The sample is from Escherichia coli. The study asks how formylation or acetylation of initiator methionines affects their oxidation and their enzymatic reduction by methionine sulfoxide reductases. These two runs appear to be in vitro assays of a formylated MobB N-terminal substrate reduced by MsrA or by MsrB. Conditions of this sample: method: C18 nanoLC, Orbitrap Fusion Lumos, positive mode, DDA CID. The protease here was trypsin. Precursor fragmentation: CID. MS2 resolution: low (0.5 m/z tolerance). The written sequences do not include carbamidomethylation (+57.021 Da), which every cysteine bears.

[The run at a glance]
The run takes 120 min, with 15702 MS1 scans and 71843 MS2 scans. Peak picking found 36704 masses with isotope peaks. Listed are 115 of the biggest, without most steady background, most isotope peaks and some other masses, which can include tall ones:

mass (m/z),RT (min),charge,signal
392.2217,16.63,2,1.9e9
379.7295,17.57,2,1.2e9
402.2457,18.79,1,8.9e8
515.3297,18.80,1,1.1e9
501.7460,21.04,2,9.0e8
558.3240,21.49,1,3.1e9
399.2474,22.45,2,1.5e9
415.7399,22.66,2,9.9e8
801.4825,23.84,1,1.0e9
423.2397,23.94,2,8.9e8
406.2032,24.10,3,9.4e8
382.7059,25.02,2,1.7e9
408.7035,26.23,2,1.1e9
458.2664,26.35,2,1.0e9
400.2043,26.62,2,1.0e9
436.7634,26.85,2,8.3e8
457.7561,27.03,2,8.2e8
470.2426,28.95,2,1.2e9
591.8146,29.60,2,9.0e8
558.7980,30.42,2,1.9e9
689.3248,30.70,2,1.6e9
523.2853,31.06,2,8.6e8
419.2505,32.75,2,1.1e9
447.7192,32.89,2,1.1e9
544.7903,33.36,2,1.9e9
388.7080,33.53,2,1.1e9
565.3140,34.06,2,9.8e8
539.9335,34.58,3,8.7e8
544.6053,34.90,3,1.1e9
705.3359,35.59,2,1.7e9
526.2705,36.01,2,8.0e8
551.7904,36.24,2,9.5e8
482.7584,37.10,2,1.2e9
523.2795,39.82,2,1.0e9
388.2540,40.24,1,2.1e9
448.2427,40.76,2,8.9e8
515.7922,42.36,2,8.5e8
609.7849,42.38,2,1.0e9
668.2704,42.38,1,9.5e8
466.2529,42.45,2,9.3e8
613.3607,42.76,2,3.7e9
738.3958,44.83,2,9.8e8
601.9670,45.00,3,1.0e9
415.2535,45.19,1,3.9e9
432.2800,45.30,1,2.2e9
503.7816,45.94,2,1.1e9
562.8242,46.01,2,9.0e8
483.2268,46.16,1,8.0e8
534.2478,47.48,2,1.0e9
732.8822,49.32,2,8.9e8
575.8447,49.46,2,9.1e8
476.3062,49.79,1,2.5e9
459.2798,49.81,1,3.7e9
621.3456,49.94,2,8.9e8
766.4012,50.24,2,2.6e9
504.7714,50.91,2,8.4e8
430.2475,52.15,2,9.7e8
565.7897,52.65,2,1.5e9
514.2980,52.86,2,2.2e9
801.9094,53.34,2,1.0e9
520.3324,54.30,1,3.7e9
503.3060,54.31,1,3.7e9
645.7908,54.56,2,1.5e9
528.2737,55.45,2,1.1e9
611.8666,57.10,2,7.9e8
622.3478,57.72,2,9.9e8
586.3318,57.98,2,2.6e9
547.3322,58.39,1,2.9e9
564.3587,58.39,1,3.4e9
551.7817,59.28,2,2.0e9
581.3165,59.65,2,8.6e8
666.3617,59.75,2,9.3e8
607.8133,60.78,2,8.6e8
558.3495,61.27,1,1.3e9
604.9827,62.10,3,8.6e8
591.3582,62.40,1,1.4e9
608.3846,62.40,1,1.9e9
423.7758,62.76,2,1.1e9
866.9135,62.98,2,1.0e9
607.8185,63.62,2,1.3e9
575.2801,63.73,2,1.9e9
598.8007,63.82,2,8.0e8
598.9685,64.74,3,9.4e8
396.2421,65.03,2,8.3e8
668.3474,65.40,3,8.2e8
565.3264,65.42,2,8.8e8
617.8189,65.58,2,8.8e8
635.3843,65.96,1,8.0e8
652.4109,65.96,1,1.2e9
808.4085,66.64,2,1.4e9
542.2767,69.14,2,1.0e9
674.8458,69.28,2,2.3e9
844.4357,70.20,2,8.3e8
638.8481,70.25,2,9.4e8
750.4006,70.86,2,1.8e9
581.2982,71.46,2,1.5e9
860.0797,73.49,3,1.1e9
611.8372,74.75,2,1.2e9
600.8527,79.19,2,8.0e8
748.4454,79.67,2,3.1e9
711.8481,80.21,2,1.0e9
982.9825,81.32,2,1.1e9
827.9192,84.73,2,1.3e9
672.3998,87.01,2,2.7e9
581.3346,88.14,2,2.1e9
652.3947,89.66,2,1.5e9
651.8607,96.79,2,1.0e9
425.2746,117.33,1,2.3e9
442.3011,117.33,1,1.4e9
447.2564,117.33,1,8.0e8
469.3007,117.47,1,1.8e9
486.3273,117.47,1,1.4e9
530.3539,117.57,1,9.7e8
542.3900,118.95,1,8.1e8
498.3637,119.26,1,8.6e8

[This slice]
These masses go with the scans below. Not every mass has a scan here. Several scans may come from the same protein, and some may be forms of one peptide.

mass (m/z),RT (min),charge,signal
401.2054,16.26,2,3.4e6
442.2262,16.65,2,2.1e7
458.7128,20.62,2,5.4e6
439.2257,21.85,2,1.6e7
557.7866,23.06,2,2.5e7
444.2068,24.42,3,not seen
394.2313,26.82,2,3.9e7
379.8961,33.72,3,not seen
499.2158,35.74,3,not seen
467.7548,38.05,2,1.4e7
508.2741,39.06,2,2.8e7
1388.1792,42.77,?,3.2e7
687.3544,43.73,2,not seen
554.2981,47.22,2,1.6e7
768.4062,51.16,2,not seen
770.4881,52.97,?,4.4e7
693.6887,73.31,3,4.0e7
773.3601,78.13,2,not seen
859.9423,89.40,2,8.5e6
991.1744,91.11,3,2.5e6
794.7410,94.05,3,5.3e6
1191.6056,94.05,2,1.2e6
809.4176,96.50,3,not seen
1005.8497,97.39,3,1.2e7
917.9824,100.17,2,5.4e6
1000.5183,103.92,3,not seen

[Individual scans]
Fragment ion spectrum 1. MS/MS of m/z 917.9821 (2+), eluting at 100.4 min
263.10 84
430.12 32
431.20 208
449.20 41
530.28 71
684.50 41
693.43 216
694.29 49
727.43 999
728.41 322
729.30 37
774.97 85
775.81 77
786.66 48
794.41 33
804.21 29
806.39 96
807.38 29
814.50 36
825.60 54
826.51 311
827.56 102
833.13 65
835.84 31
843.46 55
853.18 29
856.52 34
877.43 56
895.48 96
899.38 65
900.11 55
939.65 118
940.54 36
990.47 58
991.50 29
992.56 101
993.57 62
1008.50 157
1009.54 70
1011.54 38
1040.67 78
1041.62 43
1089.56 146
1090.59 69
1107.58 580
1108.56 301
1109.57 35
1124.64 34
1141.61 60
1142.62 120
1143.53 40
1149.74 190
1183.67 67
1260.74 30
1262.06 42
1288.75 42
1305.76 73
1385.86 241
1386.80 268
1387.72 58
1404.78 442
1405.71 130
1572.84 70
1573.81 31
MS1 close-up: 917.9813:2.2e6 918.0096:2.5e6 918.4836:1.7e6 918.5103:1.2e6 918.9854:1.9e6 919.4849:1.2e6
Peak identities: y2 +PF (263.10); y4 +PA (431.20); y5 +V (530.28); y6 +Y (693.43); y7 +I (806.39); y9 +SV (992.56); b10 (843.46); b13 +SVI (1142.62); b14 +Y (1305.76); b15 +V (1404.78); b17 +PA (1572.84); b12-H2O (1011.54); b13-H2O (1124.64); b15-H2O (1386.80); y6 isotope (694.29); y7 isotope (807.38); y9 isotope (993.57); b13 isotope (1143.53); b15-H2O isotope (1387.72); b15 isotope (1405.71); b17 isotope (1573.81)
Best match: EAVAATGATASVIYVPAPF, highly likely, 90%
From: Succinate--CoA ligase [ADP-forming] subunit alpha (sucD, P0AGF1)

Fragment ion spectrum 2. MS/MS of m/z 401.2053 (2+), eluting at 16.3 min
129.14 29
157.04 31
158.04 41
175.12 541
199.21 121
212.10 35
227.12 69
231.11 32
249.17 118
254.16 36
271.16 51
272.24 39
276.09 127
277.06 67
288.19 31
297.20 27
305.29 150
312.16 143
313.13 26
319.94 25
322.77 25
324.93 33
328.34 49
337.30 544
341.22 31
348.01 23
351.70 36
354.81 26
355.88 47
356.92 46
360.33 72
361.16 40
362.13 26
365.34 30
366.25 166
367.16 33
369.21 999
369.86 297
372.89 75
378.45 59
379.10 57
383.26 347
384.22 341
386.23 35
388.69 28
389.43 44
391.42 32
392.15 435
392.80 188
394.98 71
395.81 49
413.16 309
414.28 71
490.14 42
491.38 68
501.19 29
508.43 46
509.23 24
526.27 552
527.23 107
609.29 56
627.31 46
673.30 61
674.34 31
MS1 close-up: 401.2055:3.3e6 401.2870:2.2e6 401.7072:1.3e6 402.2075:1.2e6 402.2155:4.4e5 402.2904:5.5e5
Peak identities: y1 +R (175.12); y2 +H (312.16); y3 +T (413.16); y4 +L (526.27); y5 +M[Oxidation] (673.30); y5++ (337.30); b2 +GA (129.14); b3 +M[Oxidation] (276.09); b5 +LT (490.14); b6 +H (627.31); y1-H2O (157.04); y1-NH3 (158.04); b6-H2O (609.29); b6-H2O++ (305.29); precursor-H2O++ (392.15); y3 isotope (414.28); y4 isotope (527.23); y5 isotope (674.34)
Best match: GAM[Oxidation]LTHR, almost certain, 99%
From: Long-chain-fatty-acid--CoA ligase (fadD, Q8XDR6)

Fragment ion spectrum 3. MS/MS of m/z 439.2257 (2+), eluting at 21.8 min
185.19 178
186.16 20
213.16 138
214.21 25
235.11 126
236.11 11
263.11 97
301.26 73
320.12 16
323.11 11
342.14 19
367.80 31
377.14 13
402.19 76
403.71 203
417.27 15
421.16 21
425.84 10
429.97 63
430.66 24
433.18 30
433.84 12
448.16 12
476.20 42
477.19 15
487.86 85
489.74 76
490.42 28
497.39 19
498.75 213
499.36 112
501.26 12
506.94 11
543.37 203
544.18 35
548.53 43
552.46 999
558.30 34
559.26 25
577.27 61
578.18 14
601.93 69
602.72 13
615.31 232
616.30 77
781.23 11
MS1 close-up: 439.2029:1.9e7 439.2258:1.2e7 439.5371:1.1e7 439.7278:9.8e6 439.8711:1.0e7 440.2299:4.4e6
Peak identities: y3 +PGK (301.26); y4 +T (402.19); y6 +GV (558.30); y7 +G (615.31); b2 +M[Dioxidation]V (263.11); b4 +GG (377.14); b5 +V (476.20); b6 +T (577.27); a2 (235.11); b5 isotope (477.19); b6 isotope (578.18); y7 isotope (616.30)
Best match: M[Dioxidation]VGGVTPGK, highly likely, 90%
From: Succinate--CoA ligase [ADP-forming] subunit alpha (sucD, P0AGF1)

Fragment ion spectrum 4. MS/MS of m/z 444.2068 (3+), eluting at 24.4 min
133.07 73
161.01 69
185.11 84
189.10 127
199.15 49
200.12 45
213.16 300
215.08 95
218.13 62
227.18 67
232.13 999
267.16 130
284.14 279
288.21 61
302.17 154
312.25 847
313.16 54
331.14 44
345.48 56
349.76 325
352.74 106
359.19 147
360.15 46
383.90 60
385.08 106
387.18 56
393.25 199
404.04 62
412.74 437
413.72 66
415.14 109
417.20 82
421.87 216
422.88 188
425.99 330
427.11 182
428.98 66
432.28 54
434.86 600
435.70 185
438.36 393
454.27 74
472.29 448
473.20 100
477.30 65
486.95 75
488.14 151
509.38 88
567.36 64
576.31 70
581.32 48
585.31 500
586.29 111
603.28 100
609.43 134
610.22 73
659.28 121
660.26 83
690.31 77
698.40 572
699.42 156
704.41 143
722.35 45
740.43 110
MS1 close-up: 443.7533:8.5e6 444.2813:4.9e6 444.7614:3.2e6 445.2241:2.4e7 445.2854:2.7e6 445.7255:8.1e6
Peak identities: y2 +LR (288.21); y3 +A (359.19); y4 +E (488.14); y5 +D (603.28); y5++ (302.17); y6 +S (690.31); y11++ (609.43); b9++ (486.95); b6-H2O++ (312.25); precursor-H2O+++ (438.36); y3 isotope (360.15)
Best match: LGM[Oxidation]HDASDEALR, almost certain, 98%
From: Esterase FrsA (frsA, Q8X7N7)

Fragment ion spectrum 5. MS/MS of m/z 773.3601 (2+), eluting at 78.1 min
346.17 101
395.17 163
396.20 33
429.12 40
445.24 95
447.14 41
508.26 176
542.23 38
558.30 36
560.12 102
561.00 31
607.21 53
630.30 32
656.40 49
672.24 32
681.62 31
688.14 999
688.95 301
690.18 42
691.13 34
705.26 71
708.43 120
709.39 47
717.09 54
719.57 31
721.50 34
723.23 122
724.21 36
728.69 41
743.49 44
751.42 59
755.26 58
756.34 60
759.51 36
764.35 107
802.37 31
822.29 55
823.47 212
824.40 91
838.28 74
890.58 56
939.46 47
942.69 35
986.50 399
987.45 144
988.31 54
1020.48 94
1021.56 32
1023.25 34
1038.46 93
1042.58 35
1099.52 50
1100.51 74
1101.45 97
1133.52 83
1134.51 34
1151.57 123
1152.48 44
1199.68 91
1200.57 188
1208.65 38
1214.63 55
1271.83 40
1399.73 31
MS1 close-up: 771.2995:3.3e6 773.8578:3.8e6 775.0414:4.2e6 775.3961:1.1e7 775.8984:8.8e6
Peak identities: y3 +GYR (395.17); y4 +I (508.26); y5 +V (607.21); y6 +T (708.43); y7 +D (823.47); y8 +Y (986.50); y9 +L (1099.52); y10 +D (1214.63); b4 (447.14); b5 +L (560.12); b6 +Y (723.23); b7 +D (838.28); b8 +T (939.46); b9 +V (1038.46); b10 +I (1151.57); b11 +G (1208.65); b4-H2O (429.12); b5-H2O (542.23); b6-H2O (705.26); b9-H2O (1020.48); b10-H2O (1133.52); precursor-H2O++ (764.35); y3 isotope (396.20); b5 isotope (561.00); y6 isotope (709.39); b6 isotope (724.21); y7 isotope (824.40); y8 isotope (987.45); b9-H2O isotope (1021.56); b10-H2O isotope (1134.51); b10 isotope (1152.48)
Best match: TDDDLYDTVIGYR, almost certain, 99%
From: Esterase FrsA (frsA, Q8X7N7)

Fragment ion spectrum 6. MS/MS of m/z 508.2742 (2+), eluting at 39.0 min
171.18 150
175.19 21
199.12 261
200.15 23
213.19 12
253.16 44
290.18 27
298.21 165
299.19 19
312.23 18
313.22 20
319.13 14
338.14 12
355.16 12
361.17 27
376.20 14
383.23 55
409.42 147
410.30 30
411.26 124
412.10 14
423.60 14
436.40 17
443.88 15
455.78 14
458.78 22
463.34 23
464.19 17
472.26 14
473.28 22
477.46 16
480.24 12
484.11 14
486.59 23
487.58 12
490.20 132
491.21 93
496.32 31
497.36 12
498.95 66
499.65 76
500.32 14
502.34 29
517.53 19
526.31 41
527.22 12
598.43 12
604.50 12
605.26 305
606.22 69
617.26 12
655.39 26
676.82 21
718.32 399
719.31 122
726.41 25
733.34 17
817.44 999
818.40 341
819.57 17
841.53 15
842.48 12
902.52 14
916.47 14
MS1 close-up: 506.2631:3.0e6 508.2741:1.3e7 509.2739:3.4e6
Peak identities: y1 +R (175.19); y2 +D (290.18); y3 +A (361.17); y4 +E (490.20); y5 +D (605.26); y6 +L (718.32); y7 +V (817.44); y7++ (409.42); y8++ +V (458.78); b2 +VV (199.12); b3 +V (298.21); b4 +L (411.26); b5 +D (526.31); b6 +E (655.39); b7 +A (726.41); y4-NH3 (473.28); a2 (171.18); a4 (383.23); b4 isotope (412.10); b5 isotope (527.22); y5 isotope (606.22); y6 isotope (719.31); y7 isotope (818.40)
Best match: VVVLDEADR, almost certain, 99%
From: ATP-dependent RNA helicase RhlB (rhlB, Q8XAT4)

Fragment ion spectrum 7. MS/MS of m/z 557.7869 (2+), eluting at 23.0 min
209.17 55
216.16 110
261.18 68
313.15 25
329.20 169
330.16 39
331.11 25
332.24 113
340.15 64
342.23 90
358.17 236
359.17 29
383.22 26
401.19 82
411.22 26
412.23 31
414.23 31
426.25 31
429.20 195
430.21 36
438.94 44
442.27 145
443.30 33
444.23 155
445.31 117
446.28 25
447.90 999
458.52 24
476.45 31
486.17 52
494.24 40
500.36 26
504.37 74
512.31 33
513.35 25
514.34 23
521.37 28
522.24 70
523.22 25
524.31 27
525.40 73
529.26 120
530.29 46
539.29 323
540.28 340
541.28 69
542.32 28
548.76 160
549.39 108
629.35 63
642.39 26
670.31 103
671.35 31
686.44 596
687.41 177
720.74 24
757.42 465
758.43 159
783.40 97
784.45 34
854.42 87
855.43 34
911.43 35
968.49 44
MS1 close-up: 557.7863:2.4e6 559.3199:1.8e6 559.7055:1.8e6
Peak identities: y3 +GGK (261.18); y4 +A (332.24); y5 +I (445.31); y7 +AI (629.35); y8 +G (686.44); y9 +A (757.42); y10++ +H (447.90); b3 +M[Dioxidation]GH (358.17); b4 +A (429.20); b5 +G (486.17); b7 +AI (670.31); b8 +I (783.40); b9 +A (854.42); b10 +G (911.43); b11 +G (968.49); b3-H2O (340.15); b4-H2O (411.22); b6-H2O (539.29); a4 (401.19); a6 (529.26); precursor-H2O++ (548.76); b3 isotope (359.17); b4 isotope (430.21); y5 isotope (446.28); b7 isotope (671.35); y8 isotope (687.41); y9 isotope (758.43); b8 isotope (784.45); b9 isotope (855.43)
Best match: M[Dioxidation]GHAGAIIAGGK, highly likely, 90%
From: Succinate--CoA ligase [ADP-forming] subunit alpha (sucD, P0AGF1)

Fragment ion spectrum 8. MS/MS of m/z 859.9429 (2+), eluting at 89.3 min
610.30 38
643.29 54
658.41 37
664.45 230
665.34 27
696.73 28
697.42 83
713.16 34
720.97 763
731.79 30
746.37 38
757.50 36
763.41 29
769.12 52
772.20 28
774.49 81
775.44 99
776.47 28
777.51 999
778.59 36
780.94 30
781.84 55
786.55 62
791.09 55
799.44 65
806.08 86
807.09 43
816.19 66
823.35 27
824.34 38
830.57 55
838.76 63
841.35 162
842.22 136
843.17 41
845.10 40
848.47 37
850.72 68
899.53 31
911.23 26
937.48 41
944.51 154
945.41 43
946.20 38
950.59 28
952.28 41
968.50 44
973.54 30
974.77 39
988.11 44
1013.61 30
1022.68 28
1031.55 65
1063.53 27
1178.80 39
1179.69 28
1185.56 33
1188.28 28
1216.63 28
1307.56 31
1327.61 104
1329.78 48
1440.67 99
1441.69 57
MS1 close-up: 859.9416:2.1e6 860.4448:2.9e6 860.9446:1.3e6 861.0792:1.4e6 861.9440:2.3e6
Peak identities: y8 (775.44); y12 (1307.56); b8 (944.51); b11 +PGS (1185.56); b13 +AA (1327.61); b14 +L (1440.67); y8-H2O (757.50); b7-NH3 (799.44); y8 isotope (776.47); b8 isotope (945.41); b14 isotope (1441.69)
Best match: QALVEQM[Oxidation]QPGSAALIF, highly likely, 90%
From: Xaa-Pro aminopeptidase (pepP, P15034)

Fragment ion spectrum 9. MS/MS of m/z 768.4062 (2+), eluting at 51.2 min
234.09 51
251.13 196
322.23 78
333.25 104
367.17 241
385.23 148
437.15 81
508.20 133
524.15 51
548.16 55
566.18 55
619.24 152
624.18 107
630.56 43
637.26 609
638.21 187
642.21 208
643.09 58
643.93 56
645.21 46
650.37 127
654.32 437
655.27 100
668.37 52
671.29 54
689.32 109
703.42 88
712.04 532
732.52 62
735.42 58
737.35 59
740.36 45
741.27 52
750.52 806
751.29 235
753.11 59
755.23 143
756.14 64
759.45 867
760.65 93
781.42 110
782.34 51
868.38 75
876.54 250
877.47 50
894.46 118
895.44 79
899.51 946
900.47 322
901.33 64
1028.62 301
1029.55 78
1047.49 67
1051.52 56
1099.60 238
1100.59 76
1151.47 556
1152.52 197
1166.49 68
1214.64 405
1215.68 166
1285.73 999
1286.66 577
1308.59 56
Peak identities: y7 (689.32); y9 +PL (899.51); y10 +E (1028.62); y11 +A (1099.60); y12 +D (1214.64); y13 +A (1285.73); y14++ +H (712.04); b2 +IH (251.13); b3 +A (322.23); b4 +D (437.15); b5 +A (508.20); b6 +E (637.26); b10 (1047.49); y7-H2O (671.29); b2-NH3 (234.09); b6-H2O (619.24); precursor-H2O++ (759.45); b6 isotope (638.21); y9 isotope (900.47); y12 isotope (1215.68); y13 isotope (1286.66)
Best match: IHADAEPLAEATGLK, almost certain, 99%
From: ATP-dependent RNA helicase RhlB (rhlB, Q8XAT4)

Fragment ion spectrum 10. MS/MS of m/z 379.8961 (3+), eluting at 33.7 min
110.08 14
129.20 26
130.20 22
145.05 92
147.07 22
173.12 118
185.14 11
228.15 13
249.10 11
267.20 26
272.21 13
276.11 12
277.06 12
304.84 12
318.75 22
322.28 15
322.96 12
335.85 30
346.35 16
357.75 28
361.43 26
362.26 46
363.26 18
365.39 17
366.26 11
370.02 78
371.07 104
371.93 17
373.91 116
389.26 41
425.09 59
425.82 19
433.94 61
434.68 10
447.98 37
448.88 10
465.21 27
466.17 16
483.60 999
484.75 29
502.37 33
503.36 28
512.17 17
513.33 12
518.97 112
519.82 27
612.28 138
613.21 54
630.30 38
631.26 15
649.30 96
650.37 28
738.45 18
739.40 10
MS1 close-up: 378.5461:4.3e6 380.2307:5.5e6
Peak identities: y3 +LTR (389.26); y4 +I (502.37); y6++ +HV (370.02); y7++ +Q (433.94); y8++ +V (483.60); y9++ +A (518.97); b2 +TA (173.12); b6++ (318.75); y3-H2O (371.07); a2 (145.05); precursor-H2O+++ (373.91); y3-H2O isotope (371.93)
Best match: TAVQHVILTR, almost certain, 99%
From: Long-chain-fatty-acid--CoA ligase (fadD, Q8XDR6)

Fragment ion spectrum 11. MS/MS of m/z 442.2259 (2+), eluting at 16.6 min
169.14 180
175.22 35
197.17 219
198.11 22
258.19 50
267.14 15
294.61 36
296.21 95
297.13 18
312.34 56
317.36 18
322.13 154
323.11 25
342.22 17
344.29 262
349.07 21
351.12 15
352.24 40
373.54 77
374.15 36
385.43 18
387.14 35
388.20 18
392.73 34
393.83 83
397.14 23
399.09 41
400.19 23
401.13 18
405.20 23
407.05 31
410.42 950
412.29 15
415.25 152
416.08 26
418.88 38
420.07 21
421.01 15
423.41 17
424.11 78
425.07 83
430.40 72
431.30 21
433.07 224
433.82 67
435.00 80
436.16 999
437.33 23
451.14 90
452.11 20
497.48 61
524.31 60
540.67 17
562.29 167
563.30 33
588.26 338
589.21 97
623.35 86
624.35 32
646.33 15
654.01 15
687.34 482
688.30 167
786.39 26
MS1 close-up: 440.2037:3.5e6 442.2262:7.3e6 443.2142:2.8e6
Peak identities: y1 +R (175.22); y2 +M[Oxidation] (322.13); y3 +E (451.14); y4 +H (588.26); y4++ (294.61); y5 +V (687.34); y5++ (344.29); y6 +V (786.39); y6++ (393.83); b2 +PV (197.17); b3 +V (296.21); b5 +HE (562.29); b4-H2O (415.25); a2 (169.14); b4-H2O isotope (416.08); y3 isotope (452.11); b5 isotope (563.30); y4 isotope (589.21); y5 isotope (688.30)
Best match: PVVHEM[Oxidation]R, almost certain, 99%
From: Xaa-Pro aminopeptidase (pepP, P15034)

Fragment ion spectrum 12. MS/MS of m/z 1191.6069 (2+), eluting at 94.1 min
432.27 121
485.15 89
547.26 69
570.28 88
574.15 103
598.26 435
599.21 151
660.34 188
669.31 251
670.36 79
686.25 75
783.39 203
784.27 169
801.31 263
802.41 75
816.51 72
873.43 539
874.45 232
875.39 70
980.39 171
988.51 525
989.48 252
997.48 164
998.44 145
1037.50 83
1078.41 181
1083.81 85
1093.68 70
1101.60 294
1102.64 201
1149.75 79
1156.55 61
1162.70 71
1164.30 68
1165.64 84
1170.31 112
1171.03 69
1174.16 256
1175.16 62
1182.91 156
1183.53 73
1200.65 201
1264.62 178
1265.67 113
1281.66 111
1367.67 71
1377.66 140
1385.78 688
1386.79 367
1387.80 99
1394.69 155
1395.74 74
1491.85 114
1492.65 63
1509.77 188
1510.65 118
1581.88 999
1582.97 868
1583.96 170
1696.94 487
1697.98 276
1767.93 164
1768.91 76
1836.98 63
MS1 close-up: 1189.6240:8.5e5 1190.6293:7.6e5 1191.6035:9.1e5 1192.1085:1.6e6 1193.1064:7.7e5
Peak identities: y4 (432.27); y5 +D (547.26); y6 +L (660.34); y8 +GV (816.51); y9 +G (873.43); y10 +D (988.51); y11 +I (1101.60); y12 +V (1200.65); y14 +GQ (1385.78); y16 +PV (1581.88); y17 +D (1696.94); y18 +A (1767.93); b6 (686.25); b7 +D (801.31); b9 +PV (997.48); b12 +GQV (1281.66); b13 +I (1394.69); b14 +D (1509.77); y14-H2O (1367.67); b4-NH3 (485.15); b5-NH3 (598.26); b6-NH3 (669.31); b7-H2O (783.39); b9-NH3 (980.39); b10-NH3 (1037.50); b12-NH3 (1264.62); b13-NH3 (1377.66); precursor-H2O++ (1182.91); b5-NH3 isotope (599.21); b6-NH3 isotope (670.36); b7 isotope (802.41); y9 isotope (874.45); y10 isotope (989.48); y11 isotope (1102.64); b12-NH3 isotope (1265.67); y14 isotope (1386.79); b13 isotope (1395.74); b14 isotope (1510.65); y16 isotope (1582.97); y17 isotope (1697.98); y18 isotope (1768.91)
Best match: QVCNLADPVGQVIDGGVLDSGLR, almost certain, 99%
From: Gamma-glutamyl phosphate reductase (proA, P07004)

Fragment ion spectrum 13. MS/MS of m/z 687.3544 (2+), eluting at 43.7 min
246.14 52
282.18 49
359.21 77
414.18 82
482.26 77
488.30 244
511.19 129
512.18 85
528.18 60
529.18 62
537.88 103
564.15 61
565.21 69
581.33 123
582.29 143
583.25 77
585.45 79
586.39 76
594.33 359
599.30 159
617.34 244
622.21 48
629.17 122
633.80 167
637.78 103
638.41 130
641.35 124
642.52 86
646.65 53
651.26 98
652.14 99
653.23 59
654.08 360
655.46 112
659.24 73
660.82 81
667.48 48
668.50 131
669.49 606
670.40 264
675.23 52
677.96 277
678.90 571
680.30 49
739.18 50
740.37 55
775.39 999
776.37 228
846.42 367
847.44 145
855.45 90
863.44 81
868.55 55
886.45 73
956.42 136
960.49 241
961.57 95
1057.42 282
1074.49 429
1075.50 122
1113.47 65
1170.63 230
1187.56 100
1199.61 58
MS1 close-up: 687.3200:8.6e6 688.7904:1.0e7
Peak identities: y2 +AR (246.14); y3 +L (359.21); y4 +E (488.30); y5 +E (617.34); y7 +SA (775.39); y8 +A (846.42); y9 +N (960.49); y10 +N (1074.49); y10++ (537.88); y11 +I (1187.56); y11++ (594.33); y12++ +S (637.78); b4 (414.18); b5 +N (528.18); b6 +A (599.30); b9 +SAE (886.45); b12 +ELA (1199.61); y11-NH3 (1170.63); y11-H2O++ (585.45); b3-H2O (282.18); b5-NH3 (511.19); b6-H2O (581.33); b6-NH3 (582.29); b8-NH3 (740.37); b9-H2O (868.55); y7 isotope (776.37); y8 isotope (847.44); y9 isotope (961.57); y10 isotope (1075.50)
Best match: VSINNASAEELAR, almost certain, 99%
From: Uncharacterized protein YbaV (ybaV, P0AAR8)

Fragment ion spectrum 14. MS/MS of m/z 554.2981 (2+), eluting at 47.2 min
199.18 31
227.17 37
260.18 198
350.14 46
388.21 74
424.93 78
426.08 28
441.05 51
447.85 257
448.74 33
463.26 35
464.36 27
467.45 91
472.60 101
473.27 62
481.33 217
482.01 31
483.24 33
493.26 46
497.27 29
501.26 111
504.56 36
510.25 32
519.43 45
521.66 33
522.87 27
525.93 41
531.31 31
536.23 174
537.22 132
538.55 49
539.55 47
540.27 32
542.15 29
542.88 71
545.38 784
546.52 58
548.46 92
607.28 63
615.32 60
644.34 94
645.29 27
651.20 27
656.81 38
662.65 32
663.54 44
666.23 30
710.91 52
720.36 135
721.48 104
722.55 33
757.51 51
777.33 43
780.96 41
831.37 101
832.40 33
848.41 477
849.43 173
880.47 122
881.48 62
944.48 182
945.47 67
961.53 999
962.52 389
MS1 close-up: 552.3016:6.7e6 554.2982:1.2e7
Peak identities: y2 +IQ (260.18); y4 +GA (388.21); y5 +L (501.26); y6 +N (615.32); b4 (493.26); b5 +N (607.28); b6 +L (720.36); b7 +G (777.33); b8 +A (848.41); b9 +I (961.53); y5-H2O (483.24); b8-NH3 (831.37); b9-NH3 (944.48); precursor-H2O++ (545.38); b8-NH3 isotope (832.40); b8 isotope (849.43); b9-NH3 isotope (945.47); b9 isotope (962.52)
Best match: QNHINLGAIQ, almost certain, 99%
From: ATP-dependent RNA helicase RhlB (rhlB, Q8XAT4)

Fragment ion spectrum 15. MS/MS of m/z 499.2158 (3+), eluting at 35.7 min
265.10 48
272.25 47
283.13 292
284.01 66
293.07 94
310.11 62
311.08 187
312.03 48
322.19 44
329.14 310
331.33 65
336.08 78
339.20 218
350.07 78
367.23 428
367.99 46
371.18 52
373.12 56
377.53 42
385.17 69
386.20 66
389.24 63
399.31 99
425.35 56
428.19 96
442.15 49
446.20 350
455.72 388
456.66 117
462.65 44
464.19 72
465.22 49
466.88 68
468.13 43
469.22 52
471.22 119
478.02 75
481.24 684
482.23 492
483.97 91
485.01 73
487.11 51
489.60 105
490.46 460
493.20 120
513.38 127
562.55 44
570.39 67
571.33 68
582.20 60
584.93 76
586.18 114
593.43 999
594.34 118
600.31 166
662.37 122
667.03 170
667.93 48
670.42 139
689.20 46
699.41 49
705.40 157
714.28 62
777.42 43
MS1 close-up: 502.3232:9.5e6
Peak identities: y3 +PEK (373.12); y6 +M[Oxidation]GH (714.28); y8++ +PV (455.72); y9++ +D (513.38); y10++ +C (593.43); y11++ +F (667.03); b2 +YF (311.08); b3 +C (471.22); b4 +D (586.18); b2-H2O (293.07); a2 (283.13)
Best match: YFCDPVM[Oxidation]GHPEK, almost certain, 99%
From: Pyridoxal kinase PdxY (pdxY, Q8X649)

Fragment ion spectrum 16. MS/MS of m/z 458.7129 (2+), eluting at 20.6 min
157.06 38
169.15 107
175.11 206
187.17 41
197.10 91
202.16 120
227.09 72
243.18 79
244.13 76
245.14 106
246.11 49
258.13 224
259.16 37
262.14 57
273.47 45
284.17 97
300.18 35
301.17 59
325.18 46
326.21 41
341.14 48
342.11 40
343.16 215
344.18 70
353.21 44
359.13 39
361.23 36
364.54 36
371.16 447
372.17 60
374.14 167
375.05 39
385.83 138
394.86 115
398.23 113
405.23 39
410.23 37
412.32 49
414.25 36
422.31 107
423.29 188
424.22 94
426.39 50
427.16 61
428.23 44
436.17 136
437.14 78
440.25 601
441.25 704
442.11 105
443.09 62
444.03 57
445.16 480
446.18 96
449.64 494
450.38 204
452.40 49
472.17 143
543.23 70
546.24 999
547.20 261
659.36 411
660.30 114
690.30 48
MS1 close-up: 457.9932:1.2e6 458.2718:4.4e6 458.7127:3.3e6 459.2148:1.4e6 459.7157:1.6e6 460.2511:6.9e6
Peak identities: y2 +AH (227.09); y3 +M[Oxidation] (374.14); y4 +A (445.16); y5 +T (546.24); y6 +I (659.36); y7++ +E (394.86); y8++ +G (423.29); b3 +AGE (258.13); b4 +I (371.16); b5 +T (472.17); b6 +A (543.23); b7 +M[Oxidation] (690.30); y4-H2O (427.16); b4-H2O (353.21); a4 (343.16); precursor-H2O++ (449.64); b4 isotope (372.17); y3 isotope (375.05); y4 isotope (446.18); y5 isotope (547.20); y6 isotope (660.30)
Best match: AGEITAM[Oxidation]AH, almost certain, 99%
From: Xaa-Pro aminopeptidase (pepP, P15034)

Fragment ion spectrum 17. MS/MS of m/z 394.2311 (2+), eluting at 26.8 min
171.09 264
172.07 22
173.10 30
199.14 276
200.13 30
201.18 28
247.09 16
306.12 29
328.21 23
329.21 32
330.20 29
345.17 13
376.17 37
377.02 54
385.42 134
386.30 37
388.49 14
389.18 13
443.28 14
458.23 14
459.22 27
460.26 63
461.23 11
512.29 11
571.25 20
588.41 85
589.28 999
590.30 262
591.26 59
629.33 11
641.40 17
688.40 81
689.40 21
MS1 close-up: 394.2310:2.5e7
Peak identities: y4 (460.26); y5 +E (589.28); y6 +V (688.40); b2 +VV (199.14); b3 +E (328.21); b5 +AL (512.29); b6 +E (641.40); a2 (171.09); precursor-H2O++ (385.42); y4 isotope (461.23); y5 isotope (590.30); y6 isotope (689.40)
Best match: VVEALEK, almost certain, 99%
From: ATP-dependent RNA helicase RhlB (rhlB, Q8XAT4)

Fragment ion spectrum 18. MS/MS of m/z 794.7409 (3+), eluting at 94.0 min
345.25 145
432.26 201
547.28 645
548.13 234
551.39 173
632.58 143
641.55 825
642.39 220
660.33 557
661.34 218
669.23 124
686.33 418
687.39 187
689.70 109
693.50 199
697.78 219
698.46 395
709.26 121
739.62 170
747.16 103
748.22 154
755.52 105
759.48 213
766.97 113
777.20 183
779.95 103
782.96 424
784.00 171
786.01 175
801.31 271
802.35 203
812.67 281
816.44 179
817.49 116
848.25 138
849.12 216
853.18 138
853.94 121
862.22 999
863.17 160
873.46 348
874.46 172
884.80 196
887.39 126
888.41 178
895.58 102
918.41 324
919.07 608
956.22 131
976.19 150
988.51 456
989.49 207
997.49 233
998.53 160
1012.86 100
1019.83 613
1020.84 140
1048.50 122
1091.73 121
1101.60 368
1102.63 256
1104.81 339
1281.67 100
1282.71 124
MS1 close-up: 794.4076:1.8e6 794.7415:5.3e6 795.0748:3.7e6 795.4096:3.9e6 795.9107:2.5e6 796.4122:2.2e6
The same neutral mass as scan 12, at another charge and at about the same time. Recurring here: that scan's b12, y4, y5, y6, y8, y9, y10 and y11.
Peak identities: y3 +GLR (345.25); y4 +S (432.26); y5 +D (547.28); y6 +L (660.33); y7 +V (759.48); y8 +G (816.44); y9 +G (873.46); y10 +D (988.51); y11 +I (1101.60); y11++ (551.39); y14++ +GQV (693.50); y17++ +DPV (849.12); y18++ +A (884.80); b6 (686.33); b7 +D (801.31); b9 +PV (997.49); b12 +GQV (1281.67); b12++ (641.55); b13++ +I (697.78); b14++ +D (755.52); b16++ +GG (812.67); b17++ +V (862.22); b18++ +L (918.41); b19++ +D (976.19); b20++ +S (1019.83); b21++ +G (1048.50); b22++ +L (1104.81); y5 isotope (548.13); y6 isotope (661.34); b6 isotope (687.39); y8 isotope (817.49); y9 isotope (874.46); y10 isotope (989.49); b9 isotope (998.53); y11 isotope (1102.63)
Best match: QVCNLADPVGQVIDGGVLDSGLR, almost certain, 99%
From: Gamma-glutamyl phosphate reductase (proA, P07004)

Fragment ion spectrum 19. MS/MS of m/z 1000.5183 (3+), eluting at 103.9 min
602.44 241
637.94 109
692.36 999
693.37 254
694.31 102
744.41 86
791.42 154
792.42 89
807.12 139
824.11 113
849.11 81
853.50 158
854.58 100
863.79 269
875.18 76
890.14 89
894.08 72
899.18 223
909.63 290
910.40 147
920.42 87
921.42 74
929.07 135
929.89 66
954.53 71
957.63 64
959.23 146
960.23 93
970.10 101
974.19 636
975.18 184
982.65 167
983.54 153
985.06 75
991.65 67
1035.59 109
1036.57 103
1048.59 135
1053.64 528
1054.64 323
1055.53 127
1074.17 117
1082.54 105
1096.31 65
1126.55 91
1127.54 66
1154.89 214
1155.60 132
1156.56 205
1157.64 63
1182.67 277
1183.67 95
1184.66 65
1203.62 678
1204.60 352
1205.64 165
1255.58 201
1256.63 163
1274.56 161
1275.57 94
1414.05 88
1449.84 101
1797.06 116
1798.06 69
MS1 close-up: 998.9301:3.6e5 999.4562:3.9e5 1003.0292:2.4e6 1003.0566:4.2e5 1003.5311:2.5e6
Peak identities: y5 (692.36); y6 +V (791.42); y7 +E (920.42); y8 +A (991.65); y10 +PD (1203.62); y10++ (602.44); y11 +A (1274.56); y11++ (637.94); y16++ (909.63); y17++ +E (974.19); y19++ +TV (1074.17); b8 (853.50); b9 +T (954.53); b10 +V (1053.64); b11 +E (1182.67); b14 +PGL (1449.84); b15++ +Y (807.12); b16++ +I (863.79); b17 +A (1797.06); b17++ (899.18); b22++ (1154.89); b10-H2O (1035.59); b17-H2O++ (890.14); b21-H2O++ (1096.31); y5 isotope (693.37); y6 isotope (792.42); b8 isotope (854.58); b10 isotope (1054.64); b11 isotope (1183.67); y10 isotope (1204.60); y11 isotope (1275.57); b17 isotope (1798.06)
Best match: ILEPGMVLTVEPGLYIAPDAEVPEQYR, highly likely, 90%
From: Xaa-Pro aminopeptidase (pepP, P15034)

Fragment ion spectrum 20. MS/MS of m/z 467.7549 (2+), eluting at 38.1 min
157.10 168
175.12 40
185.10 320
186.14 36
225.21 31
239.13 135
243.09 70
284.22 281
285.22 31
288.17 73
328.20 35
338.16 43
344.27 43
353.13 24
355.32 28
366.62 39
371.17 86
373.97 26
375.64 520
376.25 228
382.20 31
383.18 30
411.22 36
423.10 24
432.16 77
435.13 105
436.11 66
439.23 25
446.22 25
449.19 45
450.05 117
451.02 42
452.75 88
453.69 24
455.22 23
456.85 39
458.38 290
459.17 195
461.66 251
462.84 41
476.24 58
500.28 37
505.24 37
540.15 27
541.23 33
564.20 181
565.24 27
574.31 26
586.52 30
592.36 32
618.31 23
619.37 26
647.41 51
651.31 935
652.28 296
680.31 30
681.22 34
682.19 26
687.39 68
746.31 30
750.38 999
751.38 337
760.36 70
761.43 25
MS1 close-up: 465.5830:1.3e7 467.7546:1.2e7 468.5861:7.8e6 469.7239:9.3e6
Peak identities: y1 +R (175.12); y2 +L (288.17); y3 +M[Oxidation] (435.13); y4 +E (564.20); y5 +S (651.31); y6 +V (750.38); y6++ (375.64); b2 +AL (185.10); b3 +V (284.22); b4 +S (371.17); b5 +E (500.28); b6 +M[Oxidation] (647.41); b7 +L (760.36); b4-H2O (353.13); a2 or y1-H2O (157.10); y4 isotope (565.24); y5 isotope (652.28); y6 isotope (751.38); b7 isotope (761.43)
Best match: ALVSEM[Oxidation]LR, almost certain, 99%
From: Gamma-glutamyl phosphate reductase (proA, P07004)

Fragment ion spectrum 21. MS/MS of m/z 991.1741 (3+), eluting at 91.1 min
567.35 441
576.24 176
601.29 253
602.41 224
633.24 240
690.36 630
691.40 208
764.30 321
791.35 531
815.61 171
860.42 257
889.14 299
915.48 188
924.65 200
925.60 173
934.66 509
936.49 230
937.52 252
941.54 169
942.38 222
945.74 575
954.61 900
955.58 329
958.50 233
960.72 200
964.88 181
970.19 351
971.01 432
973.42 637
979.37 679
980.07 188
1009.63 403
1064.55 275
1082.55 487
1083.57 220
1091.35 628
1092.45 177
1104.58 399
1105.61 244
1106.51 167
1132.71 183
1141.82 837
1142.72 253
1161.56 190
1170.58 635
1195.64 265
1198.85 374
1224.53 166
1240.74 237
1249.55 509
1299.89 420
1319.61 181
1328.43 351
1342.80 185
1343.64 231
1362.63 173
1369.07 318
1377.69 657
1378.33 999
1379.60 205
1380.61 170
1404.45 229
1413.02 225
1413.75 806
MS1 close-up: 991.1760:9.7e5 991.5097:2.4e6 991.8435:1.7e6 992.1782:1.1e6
Peak identities: y6 (576.24); y7 +G (633.24); y8 +G (690.36); y9 +T (791.35); y10 +Y (954.61); y11 +Q (1082.55); y12 +L (1195.64); y13 +F (1342.80); y14 +A (1413.75); y15++ +L (764.30); y18++ +PED (934.66); y26+++ (942.38); b9 (1104.58); b10++ +P (601.29); b14++ (815.61); b15++ +F (889.14); b16++ +L (945.74); b17++ +Q (1009.63); b18++ +Y (1091.35); b19++ +T (1141.82); b20++ +G (1170.58); b21++ +G (1198.85); b22++ +T (1249.55); b23++ +T (1299.89); b24++ +G (1328.43); b25++ +V (1377.69); y10-NH3 (937.52); y11-H2O (1064.55); b19-H2O++ (1132.71); y26++ or b26++ (1413.02); y8 isotope (691.40); y10 isotope (955.58); y11 isotope (1083.57); b9 isotope (1105.61)
Best match: M[Oxidation]QYVKPELVPEDLAFLQYTGGTTGVAK, almost certain, 99%
From: Long-chain-fatty-acid--CoA ligase (fadD, Q8XDR6)

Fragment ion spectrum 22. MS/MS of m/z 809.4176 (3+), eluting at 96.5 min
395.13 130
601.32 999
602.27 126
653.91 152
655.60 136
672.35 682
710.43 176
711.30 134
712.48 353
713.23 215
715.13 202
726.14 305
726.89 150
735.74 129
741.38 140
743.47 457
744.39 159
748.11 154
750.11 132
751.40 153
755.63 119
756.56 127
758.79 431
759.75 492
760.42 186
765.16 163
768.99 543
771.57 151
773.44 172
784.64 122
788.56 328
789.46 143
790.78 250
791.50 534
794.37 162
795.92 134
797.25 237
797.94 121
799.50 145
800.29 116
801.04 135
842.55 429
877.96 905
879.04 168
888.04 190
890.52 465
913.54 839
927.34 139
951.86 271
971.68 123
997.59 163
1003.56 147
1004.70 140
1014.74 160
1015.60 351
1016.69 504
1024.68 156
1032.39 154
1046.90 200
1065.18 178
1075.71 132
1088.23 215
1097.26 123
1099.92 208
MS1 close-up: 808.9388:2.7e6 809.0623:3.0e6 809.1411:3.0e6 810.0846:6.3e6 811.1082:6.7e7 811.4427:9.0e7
Peak identities: y5 (601.32); y6 +A (672.35); y7 +A (743.47); y8 +F (890.52); y9 +I (1003.56); y17++ (888.04); y19++ +EQ (1016.69); b4 (395.13); b7 +EQM[Oxidation] (799.50); b8 +Q (927.34); b9 +P (1024.68); b14++ (712.48); b15++ +I (768.99); b16++ +F (842.55); b17++ +A (877.96); b18++ +A (913.54); y5 isotope (602.27); y7 isotope (744.39)
Best match: [Gln->pyro-Glu]-QALVEQM[Oxidation]QPGSAALIFAAPEVTR, almost certain, 99%
From: Xaa-Pro aminopeptidase (pepP, P15034)

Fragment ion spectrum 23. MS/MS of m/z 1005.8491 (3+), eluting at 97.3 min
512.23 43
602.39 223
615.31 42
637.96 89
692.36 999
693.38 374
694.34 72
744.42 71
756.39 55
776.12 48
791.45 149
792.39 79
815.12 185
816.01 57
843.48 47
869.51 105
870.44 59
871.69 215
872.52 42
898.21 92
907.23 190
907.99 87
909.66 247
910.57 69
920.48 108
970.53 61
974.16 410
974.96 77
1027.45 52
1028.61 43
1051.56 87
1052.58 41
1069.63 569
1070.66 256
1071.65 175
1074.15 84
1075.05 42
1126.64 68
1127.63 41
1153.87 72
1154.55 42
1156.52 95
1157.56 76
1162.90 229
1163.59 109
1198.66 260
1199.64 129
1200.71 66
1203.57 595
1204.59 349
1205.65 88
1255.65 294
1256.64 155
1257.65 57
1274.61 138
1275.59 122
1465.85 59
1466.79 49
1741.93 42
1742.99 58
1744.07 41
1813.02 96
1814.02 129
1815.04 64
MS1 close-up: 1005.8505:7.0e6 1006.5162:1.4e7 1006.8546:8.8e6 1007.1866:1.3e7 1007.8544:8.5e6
Relative to scan 19, this peptide measures about 15.99 Da heavier. Recurring here: that scan's y7, y10, y10++, y11, y11++, y16++, y17++ and y19++. Shifted by that mass: that scan's b8 to 869.51, b9 to 970.53, b10 to 1069.63, b11 to 1198.66, b14 to 1465.85.
Peak identities: y5 (692.36); y6 +V (791.45); y7 +E (920.48); y10 +PDA (1203.57); y10++ (602.39); y11 +A (1274.61); y11++ (637.96); y13++ +YI (776.12); y16++ +PGL (909.66); y17++ +E (974.16); y19++ +TV (1074.15); b7 (756.39); b8 +L (869.51); b9 +T (970.53); b10 +V (1069.63); b11 +E (1198.66); b14 +PGL (1465.85); b15++ +Y (815.12); b16 +I (1741.93); b16++ (871.69); b17 +A (1813.02); b17++ (907.23); b22++ (1162.90); b10-H2O (1051.56); b17-H2O++ (898.21); b22-H2O++ (1153.87); y5 isotope (693.38); y6 isotope (792.39); b8 isotope (870.44); b10-H2O isotope (1052.58); b10 isotope (1070.66); b11 isotope (1199.64); y10 isotope (1204.59); y11 isotope (1275.59); b14 isotope (1466.79); b17 isotope (1814.02)
Best match: ILEPGM[Oxidation]VLTVEPGLYIAPDAEVPEQYR, highly likely, 90%
From: Xaa-Pro aminopeptidase (pepP, P15034)

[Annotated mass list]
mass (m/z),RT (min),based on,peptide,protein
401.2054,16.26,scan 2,GAM[Oxidation]LTHR,fadD
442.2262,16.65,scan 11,PVVHEM[Oxidation]R,pepP
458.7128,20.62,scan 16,AGEITAM[Oxidation]AH,pepP
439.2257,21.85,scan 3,M[Dioxidation]VGGVTPGK,sucD
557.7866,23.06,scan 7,M[Dioxidation]GHAGAIIAGGK,sucD
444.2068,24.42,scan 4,LGM[Oxidation]HDASDEALR,frsA
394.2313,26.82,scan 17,VVEALEK,rhlB
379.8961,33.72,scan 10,TAVQHVILTR,fadD
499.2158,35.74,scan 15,YFCDPVM[Oxidation]GHPEK,pdxY
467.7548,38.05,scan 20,ALVSEM[Oxidation]LR,proA
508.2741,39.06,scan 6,VVVLDEADR,rhlB
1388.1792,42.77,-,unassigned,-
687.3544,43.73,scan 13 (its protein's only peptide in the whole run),VSINNASAEELAR,ybaV (rests on one peptide)
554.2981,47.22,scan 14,QNHINLGAIQ,rhlB
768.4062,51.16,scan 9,IHADAEPLAEATGLK,rhlB
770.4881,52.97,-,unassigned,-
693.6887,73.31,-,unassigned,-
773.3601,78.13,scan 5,TDDDLYDTVIGYR,frsA
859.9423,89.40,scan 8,QALVEQM[Oxidation]QPGSAALIF,pepP
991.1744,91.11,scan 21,M[Oxidation]QYVKPELVPEDLAFLQYTGGTTGVAK,fadD
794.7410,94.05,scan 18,QVCNLADPVGQVIDGGVLDSGLR,proA
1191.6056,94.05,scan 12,QVCNLADPVGQVIDGGVLDSGLR,proA
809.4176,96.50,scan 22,[Gln->pyro-Glu]-QALVEQM[Oxidation]QPGSAALIFAAPEVTR,pepP
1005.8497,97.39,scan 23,ILEPGM[Oxidation]VLTVEPGLYIAPDAEVPEQYR,pepP
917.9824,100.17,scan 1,EAVAATGATASVIYVPAPF,sucD
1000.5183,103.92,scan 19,ILEPGMVLTVEPGLYIAPDAEVPEQYR,pepP

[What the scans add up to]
- Scans 1, 3 and 7: 3 peptides of Succinate--CoA ligase [ADP-forming] subunit alpha (sucD, P0AGF1). These scans cover residues 35-43, 59-77 and 245-256 of its 289 residues.
- Scans 2, 10 and 21: 3 peptides of Long-chain-fatty-acid--CoA ligase (fadD, Q8XDR6). These scans cover residues 142-151 and 196-229 of its 561 residues.
- Scans 4 and 5: 2 peptides of Esterase FrsA (frsA, Q8X7N7). These scans cover residues 81-93 and 325-336 of its 414 residues.
- Scans 6, 9, 14 and 17: 4 peptides of ATP-dependent RNA helicase RhlB (rhlB, Q8XAT4). These scans cover residues 20-26, 100-114 and 151-169 of its 421 residues.
- Scans 8, 11, 16, 19, 22 and 23: 5 peptides of Xaa-Pro aminopeptidase (pepP, P15034). These scans cover residues 14-36, 168-174, 188-196 and 374-400 of its 441 residues.
- Scans 12, 18 and 20: 2 peptides of Gamma-glutamyl phosphate reductase (proA, P07004). These scans cover residues 82-104 and 182-189 of its 417 residues.